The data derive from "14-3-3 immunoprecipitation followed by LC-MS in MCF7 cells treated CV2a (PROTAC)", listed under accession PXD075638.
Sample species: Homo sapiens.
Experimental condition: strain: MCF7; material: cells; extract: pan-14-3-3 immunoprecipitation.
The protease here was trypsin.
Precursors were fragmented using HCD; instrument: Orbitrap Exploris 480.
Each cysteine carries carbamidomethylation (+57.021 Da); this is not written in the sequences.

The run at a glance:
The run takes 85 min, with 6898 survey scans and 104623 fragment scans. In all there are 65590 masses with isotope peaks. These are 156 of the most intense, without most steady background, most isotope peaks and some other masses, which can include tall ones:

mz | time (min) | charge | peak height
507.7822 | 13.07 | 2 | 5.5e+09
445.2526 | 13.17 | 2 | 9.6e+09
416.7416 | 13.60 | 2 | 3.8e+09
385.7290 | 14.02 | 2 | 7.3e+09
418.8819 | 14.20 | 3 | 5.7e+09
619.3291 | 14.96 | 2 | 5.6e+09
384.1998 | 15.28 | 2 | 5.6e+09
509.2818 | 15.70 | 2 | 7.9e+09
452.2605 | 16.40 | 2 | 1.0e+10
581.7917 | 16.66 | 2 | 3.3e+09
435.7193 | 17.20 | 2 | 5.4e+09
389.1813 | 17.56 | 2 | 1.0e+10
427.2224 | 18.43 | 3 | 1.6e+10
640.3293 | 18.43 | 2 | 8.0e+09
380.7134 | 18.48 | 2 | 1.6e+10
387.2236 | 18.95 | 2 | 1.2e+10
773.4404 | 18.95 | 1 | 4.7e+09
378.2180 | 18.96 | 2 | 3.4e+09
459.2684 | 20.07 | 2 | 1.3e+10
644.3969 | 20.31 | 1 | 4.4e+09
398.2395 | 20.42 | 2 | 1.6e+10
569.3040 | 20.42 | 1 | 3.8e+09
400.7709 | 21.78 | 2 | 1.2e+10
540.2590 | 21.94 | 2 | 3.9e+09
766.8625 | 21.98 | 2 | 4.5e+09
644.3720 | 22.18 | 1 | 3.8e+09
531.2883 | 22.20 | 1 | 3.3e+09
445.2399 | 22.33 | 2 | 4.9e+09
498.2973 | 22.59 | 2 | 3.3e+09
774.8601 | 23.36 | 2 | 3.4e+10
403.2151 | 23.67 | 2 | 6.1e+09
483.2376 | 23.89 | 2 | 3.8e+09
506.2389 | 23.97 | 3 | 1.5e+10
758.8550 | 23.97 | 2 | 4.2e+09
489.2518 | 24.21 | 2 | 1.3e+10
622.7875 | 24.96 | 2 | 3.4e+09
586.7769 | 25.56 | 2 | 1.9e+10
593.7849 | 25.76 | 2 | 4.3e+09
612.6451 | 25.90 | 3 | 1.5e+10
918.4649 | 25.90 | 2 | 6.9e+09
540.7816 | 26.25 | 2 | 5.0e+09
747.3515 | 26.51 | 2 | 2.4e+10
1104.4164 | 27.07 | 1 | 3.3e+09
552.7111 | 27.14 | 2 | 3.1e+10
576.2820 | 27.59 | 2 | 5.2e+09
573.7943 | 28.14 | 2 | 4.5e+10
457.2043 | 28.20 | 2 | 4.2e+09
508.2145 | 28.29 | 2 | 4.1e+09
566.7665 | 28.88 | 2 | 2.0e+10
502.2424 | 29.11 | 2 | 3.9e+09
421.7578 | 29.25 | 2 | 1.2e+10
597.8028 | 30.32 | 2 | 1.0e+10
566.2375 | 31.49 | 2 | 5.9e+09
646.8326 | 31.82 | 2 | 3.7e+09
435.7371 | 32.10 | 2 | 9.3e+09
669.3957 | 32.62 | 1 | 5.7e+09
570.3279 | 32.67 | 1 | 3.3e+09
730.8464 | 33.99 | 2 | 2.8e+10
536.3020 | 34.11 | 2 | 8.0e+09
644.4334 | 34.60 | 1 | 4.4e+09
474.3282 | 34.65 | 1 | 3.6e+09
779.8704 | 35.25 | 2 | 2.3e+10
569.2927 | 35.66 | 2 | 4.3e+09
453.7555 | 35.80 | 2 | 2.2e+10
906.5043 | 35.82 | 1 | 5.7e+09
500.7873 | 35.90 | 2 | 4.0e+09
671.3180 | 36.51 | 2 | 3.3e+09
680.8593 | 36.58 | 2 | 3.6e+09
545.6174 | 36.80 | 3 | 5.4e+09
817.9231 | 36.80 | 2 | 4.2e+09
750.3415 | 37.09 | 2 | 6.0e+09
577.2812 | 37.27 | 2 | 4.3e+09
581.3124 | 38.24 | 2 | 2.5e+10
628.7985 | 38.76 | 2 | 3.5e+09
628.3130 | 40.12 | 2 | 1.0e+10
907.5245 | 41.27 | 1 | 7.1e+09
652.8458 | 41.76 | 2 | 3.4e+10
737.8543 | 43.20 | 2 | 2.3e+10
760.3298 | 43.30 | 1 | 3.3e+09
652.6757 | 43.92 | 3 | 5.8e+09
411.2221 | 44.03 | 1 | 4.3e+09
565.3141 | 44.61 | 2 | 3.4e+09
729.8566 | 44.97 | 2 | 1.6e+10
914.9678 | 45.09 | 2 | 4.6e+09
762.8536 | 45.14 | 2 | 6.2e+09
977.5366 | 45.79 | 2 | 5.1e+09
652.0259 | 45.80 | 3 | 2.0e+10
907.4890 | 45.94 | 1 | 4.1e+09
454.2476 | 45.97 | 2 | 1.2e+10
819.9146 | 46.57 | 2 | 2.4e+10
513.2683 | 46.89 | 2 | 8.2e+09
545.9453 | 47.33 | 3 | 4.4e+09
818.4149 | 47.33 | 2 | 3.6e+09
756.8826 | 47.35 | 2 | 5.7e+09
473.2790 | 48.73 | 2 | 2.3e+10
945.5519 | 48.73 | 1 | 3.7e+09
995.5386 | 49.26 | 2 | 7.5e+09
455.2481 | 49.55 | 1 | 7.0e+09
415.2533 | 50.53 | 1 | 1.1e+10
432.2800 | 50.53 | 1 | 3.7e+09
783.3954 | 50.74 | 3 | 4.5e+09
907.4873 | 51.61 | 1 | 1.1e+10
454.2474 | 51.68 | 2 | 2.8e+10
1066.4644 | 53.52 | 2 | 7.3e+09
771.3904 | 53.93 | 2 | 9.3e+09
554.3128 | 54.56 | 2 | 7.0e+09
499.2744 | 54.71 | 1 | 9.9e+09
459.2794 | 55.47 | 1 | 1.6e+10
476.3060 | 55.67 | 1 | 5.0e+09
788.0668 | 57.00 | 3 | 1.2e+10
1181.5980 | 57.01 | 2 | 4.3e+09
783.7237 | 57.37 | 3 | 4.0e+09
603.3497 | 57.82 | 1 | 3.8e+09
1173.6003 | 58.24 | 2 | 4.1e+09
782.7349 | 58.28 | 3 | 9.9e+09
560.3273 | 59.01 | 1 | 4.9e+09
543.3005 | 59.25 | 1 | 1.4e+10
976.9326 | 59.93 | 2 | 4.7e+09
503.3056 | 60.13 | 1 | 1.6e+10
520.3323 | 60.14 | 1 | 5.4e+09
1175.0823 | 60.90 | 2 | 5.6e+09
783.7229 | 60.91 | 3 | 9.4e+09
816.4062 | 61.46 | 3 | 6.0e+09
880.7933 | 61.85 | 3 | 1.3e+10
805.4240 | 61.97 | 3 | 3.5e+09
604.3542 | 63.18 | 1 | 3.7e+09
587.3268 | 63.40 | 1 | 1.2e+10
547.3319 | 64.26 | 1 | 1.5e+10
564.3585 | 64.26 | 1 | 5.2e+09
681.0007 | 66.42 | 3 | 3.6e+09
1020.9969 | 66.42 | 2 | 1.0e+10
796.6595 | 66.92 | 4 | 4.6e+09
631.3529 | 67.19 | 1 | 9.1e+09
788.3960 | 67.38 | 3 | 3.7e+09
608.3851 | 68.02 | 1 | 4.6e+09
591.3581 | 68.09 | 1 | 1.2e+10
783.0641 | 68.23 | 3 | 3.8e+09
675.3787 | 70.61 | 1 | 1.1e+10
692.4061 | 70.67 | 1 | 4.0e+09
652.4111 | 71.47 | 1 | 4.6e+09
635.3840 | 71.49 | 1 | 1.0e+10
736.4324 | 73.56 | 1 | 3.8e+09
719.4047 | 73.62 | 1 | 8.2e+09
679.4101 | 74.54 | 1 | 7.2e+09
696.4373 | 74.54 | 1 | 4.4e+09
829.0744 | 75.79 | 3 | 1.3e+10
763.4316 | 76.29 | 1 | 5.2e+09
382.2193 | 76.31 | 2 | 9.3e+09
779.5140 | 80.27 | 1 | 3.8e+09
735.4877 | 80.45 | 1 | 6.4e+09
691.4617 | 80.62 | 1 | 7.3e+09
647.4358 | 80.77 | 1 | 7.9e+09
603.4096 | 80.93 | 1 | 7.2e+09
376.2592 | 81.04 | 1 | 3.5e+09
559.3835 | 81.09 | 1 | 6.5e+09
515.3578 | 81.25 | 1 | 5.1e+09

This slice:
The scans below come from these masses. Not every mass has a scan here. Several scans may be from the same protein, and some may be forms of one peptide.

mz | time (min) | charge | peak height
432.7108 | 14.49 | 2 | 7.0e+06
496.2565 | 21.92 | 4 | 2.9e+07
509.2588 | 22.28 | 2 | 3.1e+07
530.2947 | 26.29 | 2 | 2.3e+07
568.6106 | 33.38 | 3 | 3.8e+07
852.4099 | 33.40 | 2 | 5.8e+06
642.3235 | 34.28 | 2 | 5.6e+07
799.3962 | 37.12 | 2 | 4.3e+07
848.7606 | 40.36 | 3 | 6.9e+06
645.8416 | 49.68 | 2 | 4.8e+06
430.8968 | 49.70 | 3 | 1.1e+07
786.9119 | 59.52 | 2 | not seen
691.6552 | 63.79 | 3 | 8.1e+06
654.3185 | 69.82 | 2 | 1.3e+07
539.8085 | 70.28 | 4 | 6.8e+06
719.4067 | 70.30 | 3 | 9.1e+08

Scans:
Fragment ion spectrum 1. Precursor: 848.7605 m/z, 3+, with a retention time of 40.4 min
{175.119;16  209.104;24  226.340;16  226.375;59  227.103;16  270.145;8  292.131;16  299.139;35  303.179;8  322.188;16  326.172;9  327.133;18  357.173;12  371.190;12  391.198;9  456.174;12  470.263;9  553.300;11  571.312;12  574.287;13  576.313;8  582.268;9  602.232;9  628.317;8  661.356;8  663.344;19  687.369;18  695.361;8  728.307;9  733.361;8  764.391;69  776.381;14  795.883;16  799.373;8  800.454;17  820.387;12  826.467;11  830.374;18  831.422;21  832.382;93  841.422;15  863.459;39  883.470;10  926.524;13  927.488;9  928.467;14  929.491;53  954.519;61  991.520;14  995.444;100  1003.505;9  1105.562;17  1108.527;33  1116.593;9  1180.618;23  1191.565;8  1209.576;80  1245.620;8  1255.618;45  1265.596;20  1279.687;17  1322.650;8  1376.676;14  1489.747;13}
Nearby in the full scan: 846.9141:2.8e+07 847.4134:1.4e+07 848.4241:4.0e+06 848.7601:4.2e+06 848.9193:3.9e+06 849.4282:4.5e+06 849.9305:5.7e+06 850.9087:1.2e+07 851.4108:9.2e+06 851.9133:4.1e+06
Candidate: ISRPGMALGAPEVCNQVTSSQSVR
Probability: 99%
Assigned peaks:
- y1, 175.119
- int(PEV), 326.172
- y5, 576.313
- y6, 663.344
- b7-H2O, 695.361
- int(PEVCNQ), 728.307
- y7, 764.391
- y14 2+, 795.883
- b8, 826.467
- y8, 863.459
- a10, 926.524
- b10, 954.519
- y9, 991.520
- y10, 1105.562
- b12, 1180.618
- y11, 1265.596
- b13, 1279.687

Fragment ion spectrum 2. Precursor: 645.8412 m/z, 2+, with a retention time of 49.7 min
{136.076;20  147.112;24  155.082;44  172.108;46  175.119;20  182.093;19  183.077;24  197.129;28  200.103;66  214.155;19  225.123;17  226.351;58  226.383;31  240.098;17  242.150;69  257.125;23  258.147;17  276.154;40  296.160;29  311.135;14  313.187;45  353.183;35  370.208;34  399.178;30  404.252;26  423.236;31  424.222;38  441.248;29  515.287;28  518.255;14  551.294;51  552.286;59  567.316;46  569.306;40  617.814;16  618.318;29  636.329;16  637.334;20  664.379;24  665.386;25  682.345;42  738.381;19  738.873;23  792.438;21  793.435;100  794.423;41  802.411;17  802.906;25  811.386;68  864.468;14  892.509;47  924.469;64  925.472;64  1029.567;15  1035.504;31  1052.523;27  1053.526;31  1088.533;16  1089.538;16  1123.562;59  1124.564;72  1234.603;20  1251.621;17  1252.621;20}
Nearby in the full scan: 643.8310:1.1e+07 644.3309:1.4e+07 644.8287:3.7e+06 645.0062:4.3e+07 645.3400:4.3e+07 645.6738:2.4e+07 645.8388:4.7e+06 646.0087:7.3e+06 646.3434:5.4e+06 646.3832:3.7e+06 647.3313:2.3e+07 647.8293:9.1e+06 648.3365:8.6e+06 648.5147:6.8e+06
Candidate: FNHVSFWVVR
Probability: 90%
Assigned peaks:
- y1, 175.119
- b3, 399.178
- y8 2+, 515.287
- precursor-NH3 2+, 637.334
- y6, 793.435
- y7, 892.509
- y8, 1029.567

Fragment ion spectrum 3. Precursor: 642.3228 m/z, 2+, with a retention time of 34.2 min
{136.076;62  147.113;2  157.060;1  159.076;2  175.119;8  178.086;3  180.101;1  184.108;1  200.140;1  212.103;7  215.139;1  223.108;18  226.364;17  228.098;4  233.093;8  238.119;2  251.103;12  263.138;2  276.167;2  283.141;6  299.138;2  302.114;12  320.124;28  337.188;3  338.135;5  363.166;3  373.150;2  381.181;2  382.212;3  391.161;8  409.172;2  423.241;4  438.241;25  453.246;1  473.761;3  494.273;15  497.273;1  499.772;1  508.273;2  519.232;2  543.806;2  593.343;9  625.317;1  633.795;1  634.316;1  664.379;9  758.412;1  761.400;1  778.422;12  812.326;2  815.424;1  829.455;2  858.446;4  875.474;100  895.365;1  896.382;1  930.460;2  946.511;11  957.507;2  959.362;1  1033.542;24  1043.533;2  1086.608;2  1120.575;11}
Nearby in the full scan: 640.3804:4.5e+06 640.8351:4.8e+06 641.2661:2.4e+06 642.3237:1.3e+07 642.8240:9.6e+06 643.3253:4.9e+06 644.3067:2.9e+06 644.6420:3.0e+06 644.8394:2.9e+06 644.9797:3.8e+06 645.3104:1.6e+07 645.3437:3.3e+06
Candidate: YSSAPNAVAFTR
Probability: 99%
Assigned peaks:
- imm. Y, 136.076
- int(SA), 159.076
- y1, 175.119
- int(PN-CO), 184.108
- int(PN), 212.103
- a2, 223.108
- b2-H2O, 233.093
- b2, 251.103
- y2, 276.167
- int(APN), 283.141
- b3-H2O, 320.124
- b3, 338.135
- a4, 381.181
- int(PNAV), 382.212
- b4-H2O, 391.161
- b4, 409.172
- y8 2+, 438.241
- int(PNAVA), 453.246
- y9 2+, 473.761
- y4, 494.273
- y10-H2O 2+, 508.273
- y5, 593.343
- y6, 664.379
- y7-NH3, 761.400
- y7, 778.422
- y8-NH3, 858.446
- y8, 875.474
- y9, 946.511
- y10, 1033.542
- y11, 1120.575

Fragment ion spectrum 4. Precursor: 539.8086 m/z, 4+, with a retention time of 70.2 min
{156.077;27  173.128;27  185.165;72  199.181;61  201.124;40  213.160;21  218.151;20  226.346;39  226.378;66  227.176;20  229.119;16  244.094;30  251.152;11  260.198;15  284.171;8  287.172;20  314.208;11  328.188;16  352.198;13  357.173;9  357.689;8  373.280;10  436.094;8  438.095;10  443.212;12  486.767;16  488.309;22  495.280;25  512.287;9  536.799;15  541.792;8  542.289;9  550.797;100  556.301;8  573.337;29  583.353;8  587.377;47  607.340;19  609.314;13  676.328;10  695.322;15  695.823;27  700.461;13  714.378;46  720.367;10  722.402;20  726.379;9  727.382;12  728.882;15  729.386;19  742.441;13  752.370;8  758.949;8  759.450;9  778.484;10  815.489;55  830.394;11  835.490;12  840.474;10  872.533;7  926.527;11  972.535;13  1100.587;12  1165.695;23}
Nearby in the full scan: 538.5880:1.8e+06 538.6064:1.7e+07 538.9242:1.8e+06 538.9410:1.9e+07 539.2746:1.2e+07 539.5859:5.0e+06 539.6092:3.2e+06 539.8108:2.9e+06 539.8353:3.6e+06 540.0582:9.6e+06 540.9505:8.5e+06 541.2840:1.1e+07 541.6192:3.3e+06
Candidate: LLQHHITEQLQDIVDILK
Probability: 99%
Assigned peaks:
- a2, 199.181
- b2, 227.176
- y2, 260.198
- int(DIV), 328.188
- int(HIT), 352.198
- y3, 373.280
- int(DIVD), 443.212
- b8 2+, 486.767
- y4, 488.309
- b9-H2O 2+, 541.792
- b9-NH3 2+, 542.289
- b9 2+, 550.797
- y5, 587.377
- b10 2+, 607.340
- y6, 700.461
- b12-NH3 2+, 720.367
- b12 2+, 728.882
- b12 2+ iso1, 729.386
- b6, 742.441
- y7, 815.489
- y8-NH3, 926.527
- b8, 972.535
- b9, 1100.587

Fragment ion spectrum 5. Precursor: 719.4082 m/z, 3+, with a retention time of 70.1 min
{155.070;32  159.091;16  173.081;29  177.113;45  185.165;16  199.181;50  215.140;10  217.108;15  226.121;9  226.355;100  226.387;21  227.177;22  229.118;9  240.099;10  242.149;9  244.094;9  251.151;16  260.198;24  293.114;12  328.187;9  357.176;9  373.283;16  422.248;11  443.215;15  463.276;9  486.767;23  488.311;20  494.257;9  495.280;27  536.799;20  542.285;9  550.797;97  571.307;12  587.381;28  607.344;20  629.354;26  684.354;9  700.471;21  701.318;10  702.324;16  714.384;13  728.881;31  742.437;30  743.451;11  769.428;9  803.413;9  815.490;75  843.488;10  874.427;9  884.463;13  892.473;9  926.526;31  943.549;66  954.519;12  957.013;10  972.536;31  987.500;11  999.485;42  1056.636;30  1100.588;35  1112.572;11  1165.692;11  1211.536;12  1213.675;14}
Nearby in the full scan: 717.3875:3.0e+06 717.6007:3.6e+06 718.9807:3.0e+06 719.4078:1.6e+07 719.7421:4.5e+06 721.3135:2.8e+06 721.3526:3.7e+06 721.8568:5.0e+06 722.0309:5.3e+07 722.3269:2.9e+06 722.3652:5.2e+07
The same neutral mass as scan 4, at another charge and at about the same time. Recurring here: scan 4's b10 2+, b12 2+, y2, y3, y4, y5, y6 and y7.
Candidate: LLQHHITEQLQDIVDILK
Probability: 99%
Assigned peaks:
- a2, 199.181
- int(IT), 215.140
- b2, 227.177
- int(DI), 229.118
- int(LQ), 242.149
- int(QD), 244.094
- int(HI), 251.151
- y2, 260.198
- int(DIV), 328.187
- int(LQD), 357.176
- y3, 373.283
- b7 2+, 422.248
- int(DIVD), 443.215
- y8-H2O 2+, 463.276
- b8 2+, 486.767
- y4, 488.311
- b9-NH3 2+, 542.285
- b9 2+, 550.797
- y5, 587.381
- b10 2+, 607.344
- b5, 629.354
- y6, 700.471
- b12 2+, 728.881
- b6, 742.437
- y7, 815.490
- b7, 843.488
- b15 2+, 892.473
- y8-NH3, 926.526
- y8, 943.549
- b8-H2O, 954.519
- y16-NH3 2+, 957.013
- b8, 972.536
- y9, 1056.636
- b9, 1100.588
- b10, 1213.675

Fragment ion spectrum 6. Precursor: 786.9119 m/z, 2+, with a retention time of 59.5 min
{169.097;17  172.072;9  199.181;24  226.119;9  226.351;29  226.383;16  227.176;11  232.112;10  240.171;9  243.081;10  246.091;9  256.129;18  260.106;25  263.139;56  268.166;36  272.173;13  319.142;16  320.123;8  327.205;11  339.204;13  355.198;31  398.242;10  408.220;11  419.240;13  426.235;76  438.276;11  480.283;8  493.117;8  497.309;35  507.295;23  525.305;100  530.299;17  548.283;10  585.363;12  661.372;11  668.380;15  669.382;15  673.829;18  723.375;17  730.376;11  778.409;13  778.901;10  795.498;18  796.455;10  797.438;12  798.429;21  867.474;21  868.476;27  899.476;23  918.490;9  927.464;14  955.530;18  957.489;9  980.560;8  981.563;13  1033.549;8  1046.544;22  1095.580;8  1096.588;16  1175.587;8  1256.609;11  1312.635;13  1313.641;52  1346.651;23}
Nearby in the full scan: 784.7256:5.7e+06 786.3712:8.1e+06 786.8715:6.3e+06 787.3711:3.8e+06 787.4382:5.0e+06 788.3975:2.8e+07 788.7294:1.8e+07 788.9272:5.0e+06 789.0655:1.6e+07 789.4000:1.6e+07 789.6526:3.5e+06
Candidate: LLGNEFTHLEFPR
Probability: 99%
Assigned peaks:
- a2, 199.181
- b2, 227.176
- y2, 272.173
- b4, 398.242
- y3, 419.240
- y4, 548.283
- y5, 661.372
- y11 2+, 673.829
- y12 2+, 730.376
- y6, 798.429
- y7, 899.476
- y8, 1046.544
- y9, 1175.587
- y11, 1346.651

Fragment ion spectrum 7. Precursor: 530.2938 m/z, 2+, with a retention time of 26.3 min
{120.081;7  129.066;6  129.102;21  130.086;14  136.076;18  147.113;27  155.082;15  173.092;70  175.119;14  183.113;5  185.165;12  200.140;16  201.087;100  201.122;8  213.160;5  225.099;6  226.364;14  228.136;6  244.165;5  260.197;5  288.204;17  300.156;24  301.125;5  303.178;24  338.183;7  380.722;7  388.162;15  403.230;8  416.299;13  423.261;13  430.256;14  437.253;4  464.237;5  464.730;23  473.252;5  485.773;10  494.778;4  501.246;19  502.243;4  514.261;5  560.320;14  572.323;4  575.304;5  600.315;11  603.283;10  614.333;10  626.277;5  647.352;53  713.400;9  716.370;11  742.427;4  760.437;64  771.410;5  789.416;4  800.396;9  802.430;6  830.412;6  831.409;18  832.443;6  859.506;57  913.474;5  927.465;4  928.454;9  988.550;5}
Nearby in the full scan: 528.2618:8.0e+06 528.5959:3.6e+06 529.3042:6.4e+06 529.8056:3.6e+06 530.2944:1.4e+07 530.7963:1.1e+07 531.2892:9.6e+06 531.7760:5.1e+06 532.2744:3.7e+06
Candidate: AEVLSHYIK
Probability: 99%
Assigned peaks:
- y1-H2O, 129.102
- y1-NH3, 130.086
- imm. Y, 136.076
- y1, 147.113
- a2, 173.092
- int(LS-H2O), 183.113
- int(VL-CO), 185.165
- b2, 201.087
- int(LS), 201.122
- int(VL), 213.160
- int(SH), 225.099
- y2, 260.197
- b3, 300.156
- int(LSH), 338.183
- y6 2+, 380.722
- int(SHY), 388.162
- y3, 423.261
- y7 2+, 430.256
- int(VLSH), 437.253
- y8-H2O 2+, 485.773
- y8 2+, 494.778
- int(LSHY), 501.246
- y4, 560.320
- y5, 647.352
- y6-H2O, 742.427
- y6, 760.437
- b7, 800.396
- y7, 859.506
- b8, 913.474
- y8, 988.550

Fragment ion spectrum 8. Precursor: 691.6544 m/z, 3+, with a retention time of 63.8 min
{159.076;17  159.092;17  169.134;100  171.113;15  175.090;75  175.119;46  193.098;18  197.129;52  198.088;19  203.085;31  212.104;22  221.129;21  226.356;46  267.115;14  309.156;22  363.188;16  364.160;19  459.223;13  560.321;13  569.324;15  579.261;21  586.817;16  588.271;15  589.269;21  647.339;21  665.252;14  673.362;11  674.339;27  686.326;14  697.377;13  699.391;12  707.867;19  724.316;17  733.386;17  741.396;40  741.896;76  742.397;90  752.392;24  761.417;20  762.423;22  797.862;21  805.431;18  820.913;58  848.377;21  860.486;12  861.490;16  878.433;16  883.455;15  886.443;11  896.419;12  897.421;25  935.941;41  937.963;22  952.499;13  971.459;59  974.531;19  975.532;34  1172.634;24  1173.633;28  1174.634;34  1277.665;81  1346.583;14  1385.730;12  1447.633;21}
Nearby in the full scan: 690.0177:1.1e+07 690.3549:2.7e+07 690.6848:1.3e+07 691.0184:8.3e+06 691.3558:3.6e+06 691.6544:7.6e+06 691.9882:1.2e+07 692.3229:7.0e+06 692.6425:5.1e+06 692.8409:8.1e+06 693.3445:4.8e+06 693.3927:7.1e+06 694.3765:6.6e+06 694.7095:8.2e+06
Candidate: MADDPEHPDLFLLTDSEK
Probability: 99%
Assigned peaks:
- a2, 175.090
- b2, 203.085
- y3, 363.188
- int(PEH), 364.160
- y5, 579.261
- y6-H2O, 674.339
- y12 2+, 707.867
- y7, 805.431
- y14 2+, 820.913
- y15 2+, 878.433
- y16 2+, 935.941
- y8, 952.499
- y17 2+, 971.459
- y11, 1277.665

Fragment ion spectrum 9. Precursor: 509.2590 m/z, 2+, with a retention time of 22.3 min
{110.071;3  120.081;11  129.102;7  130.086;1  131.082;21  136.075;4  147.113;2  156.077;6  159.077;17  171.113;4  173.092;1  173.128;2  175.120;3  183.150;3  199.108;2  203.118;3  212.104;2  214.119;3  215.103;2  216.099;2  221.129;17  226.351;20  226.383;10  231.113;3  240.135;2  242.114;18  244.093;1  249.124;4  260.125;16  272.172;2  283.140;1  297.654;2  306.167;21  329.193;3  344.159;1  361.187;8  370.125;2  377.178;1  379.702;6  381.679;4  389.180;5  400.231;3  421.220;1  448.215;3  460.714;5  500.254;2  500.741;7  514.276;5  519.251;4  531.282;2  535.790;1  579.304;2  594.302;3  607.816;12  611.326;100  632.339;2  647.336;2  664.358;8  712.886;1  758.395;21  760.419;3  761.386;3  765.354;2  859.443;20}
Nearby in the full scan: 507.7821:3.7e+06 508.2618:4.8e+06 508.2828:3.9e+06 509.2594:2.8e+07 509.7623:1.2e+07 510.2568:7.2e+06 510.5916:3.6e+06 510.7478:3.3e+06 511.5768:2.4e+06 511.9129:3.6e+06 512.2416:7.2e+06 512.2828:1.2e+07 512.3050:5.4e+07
Candidate: SATFPNAGPR
Probability: 99%
Assigned peaks:
- imm. F, 120.081
- a2, 131.082
- b2, 159.077
- int(AT), 173.092
- y1, 175.120
- int(PN), 212.104
- b3-H2O, 242.114
- y5-NH3 2+, 249.124
- b3, 260.125
- y2, 272.172
- int(PNA), 283.140
- y6-NH3 2+, 297.654
- y6 2+, 306.167
- y3, 329.193
- y7 2+, 379.702
- b4-H2O, 389.180
- y4, 400.231
- y8-H2O 2+, 421.220
- precursor-H2O 2+, 500.254
- y5, 514.276
- y6-NH3, 594.302
- y6, 611.326
- y7, 758.395
- y8, 859.443

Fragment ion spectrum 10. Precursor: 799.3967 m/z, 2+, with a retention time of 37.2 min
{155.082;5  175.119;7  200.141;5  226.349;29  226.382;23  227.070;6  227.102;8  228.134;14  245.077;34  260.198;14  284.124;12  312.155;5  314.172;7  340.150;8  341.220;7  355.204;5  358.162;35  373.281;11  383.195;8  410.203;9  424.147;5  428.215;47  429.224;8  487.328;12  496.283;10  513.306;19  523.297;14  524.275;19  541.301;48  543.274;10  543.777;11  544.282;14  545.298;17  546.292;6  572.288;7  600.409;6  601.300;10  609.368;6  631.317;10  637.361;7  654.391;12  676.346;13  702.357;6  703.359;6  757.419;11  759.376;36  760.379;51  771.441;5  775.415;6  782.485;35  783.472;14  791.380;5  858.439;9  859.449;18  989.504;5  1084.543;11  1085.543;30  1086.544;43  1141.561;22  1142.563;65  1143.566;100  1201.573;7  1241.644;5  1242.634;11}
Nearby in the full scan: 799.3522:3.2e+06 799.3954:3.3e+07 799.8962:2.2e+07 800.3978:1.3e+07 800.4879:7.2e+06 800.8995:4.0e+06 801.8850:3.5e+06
Candidate: EDLVGPEVGASPQSGR
Probability: 99%
Assigned peaks:
- y1, 175.119
- b2, 245.077
- b3-H2O, 340.150
- b3, 358.162
- y4-H2O, 429.224
- y5, 544.282
- y6, 631.317
- y7, 702.357
- y8, 759.376
- y9, 858.439
- y11, 1084.543
- y12, 1141.561

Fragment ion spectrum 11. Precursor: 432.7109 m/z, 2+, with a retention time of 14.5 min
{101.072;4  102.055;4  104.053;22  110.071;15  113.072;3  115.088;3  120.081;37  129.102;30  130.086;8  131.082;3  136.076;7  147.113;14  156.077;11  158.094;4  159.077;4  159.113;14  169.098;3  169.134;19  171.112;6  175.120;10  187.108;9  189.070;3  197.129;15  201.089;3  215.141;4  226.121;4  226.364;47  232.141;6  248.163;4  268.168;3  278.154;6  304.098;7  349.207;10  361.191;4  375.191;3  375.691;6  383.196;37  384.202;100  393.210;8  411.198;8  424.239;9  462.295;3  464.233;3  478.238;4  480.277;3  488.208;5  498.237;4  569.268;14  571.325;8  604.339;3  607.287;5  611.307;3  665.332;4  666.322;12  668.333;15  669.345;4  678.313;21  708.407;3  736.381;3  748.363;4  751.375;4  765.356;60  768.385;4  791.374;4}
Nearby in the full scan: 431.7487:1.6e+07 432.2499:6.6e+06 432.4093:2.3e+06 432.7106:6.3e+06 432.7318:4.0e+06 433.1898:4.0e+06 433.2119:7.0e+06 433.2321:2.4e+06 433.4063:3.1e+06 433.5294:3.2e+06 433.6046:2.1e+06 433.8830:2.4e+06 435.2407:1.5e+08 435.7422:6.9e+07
Candidate: VSAEEAMK
Probability: 99%
Assigned peaks:
- imm. E, 102.055
- imm. M, 104.053
- y1-H2O, 129.102
- y1-NH3, 130.086
- y1, 147.113
- a2, 159.113
- b2-H2O, 169.098
- b2, 187.108
- y2, 278.154
- y4, 478.238
- b6-H2O, 569.268
- y5, 607.287
- y6, 678.313
- y7, 765.356

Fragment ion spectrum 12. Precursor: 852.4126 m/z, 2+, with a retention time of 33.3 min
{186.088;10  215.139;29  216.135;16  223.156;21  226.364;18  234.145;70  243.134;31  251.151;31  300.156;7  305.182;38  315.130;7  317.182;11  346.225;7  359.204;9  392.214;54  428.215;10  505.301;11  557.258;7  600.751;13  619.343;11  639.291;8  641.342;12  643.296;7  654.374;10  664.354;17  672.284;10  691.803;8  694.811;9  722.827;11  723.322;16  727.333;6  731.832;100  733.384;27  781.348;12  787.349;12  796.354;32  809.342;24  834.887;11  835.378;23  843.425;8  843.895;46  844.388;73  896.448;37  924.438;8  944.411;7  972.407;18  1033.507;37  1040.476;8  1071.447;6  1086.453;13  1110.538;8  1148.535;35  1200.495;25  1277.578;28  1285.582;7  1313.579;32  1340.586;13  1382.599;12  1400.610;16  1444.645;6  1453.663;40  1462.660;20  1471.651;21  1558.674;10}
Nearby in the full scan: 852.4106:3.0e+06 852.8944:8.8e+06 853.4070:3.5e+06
Candidate: HLLDDSVMEPHAPSR
Probability: 90%
Assigned peaks:
- a2, 223.156
- b2, 251.151
- b3-H2O, 346.225
- y3, 359.204
- y6, 664.354
- precursor-NH3 2+, 843.895
- y8, 924.438
- b9, 1040.476
- y10, 1110.538
- y12, 1340.586

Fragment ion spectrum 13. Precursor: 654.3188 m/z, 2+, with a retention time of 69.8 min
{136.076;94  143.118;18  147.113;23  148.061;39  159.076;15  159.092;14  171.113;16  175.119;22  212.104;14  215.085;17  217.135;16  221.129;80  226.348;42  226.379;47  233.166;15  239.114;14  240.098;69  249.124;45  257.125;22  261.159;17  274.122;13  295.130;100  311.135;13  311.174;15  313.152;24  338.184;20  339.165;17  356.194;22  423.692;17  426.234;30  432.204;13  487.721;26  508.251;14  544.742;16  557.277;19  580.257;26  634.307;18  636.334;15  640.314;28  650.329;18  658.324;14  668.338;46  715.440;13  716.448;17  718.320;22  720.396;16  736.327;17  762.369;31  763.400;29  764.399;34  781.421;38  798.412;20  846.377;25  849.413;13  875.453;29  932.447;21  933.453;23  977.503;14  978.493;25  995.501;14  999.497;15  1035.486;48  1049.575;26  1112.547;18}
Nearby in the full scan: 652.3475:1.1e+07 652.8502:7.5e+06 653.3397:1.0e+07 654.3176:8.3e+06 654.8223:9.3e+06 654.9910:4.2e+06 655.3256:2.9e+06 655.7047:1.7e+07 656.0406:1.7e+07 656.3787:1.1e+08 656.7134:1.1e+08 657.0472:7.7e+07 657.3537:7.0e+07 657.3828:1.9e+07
Candidate: QQVPTNLMTFE
Probability: 99%
Assigned peaks:
- y1, 148.061
- b2-H2O, 239.114
- b2-NH3, 240.098
- b2, 257.125
- y2, 295.130
- int(PTN), 313.152
- b3-H2O, 338.184
- b3-NH3, 339.165
- b3, 356.194
- int(QVPT), 426.234
- int(PTNLM), 557.277
- b6-H2O, 650.329
- int(PTNLMT), 658.324
- b6, 668.338
- b7-NH3, 764.399
- b7, 781.421
- b9-H2O, 995.501

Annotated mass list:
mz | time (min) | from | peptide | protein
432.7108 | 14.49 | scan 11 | VSAEEAMK | CDK17
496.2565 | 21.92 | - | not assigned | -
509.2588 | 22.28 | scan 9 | SATFPNAGPR | RALGPS2
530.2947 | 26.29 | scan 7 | AEVLSHYIK | RALGPS2
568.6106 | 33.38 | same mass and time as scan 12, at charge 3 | HLLDDSVMEPHAPSR | RALGPS2
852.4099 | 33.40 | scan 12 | HLLDDSVMEPHAPSR | RALGPS2
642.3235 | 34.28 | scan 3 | YSSAPNAVAFTR | RALGPS2
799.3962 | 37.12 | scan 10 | EDLVGPEVGASPQSGR | RALGPS2
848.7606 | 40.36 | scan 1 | ISRPGMALGAPEVCNQVTSSQSVR | R3HDM2
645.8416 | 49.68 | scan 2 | FNHVSFWVVR | RALGPS2
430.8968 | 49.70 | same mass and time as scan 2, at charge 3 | FNHVSFWVVR | RALGPS2
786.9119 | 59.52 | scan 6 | LLGNEFTHLEFPR | PPM1H
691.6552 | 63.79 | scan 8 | MADDPEHPDLFLLTDSEK | RALGPS2
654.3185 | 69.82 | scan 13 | QQVPTNLMTFE | RALGPS2
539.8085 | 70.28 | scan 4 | LLQHHITEQLQDIVDILK | PPM1H
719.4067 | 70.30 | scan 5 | LLQHHITEQLQDIVDILK | PPM1H

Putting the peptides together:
- Scans 2, 3, 7, 8, 9, 10, 12 and 13: 8 peptides of Ras-specific guanine nucleotide-releasing factor RalGPS2 (RALGPS2, Q86X27). These scans cover residues 84-95, 97-106, 118-126, 298-313, 359-383, 526-543 and 573-583 of its 583 residues.
- Scans 4, 5 and 6: 2 peptides of Protein phosphatase 1H (PPM1H, Q9ULR3). These scans cover residues 165-182 and 325-337 of its 514 residues.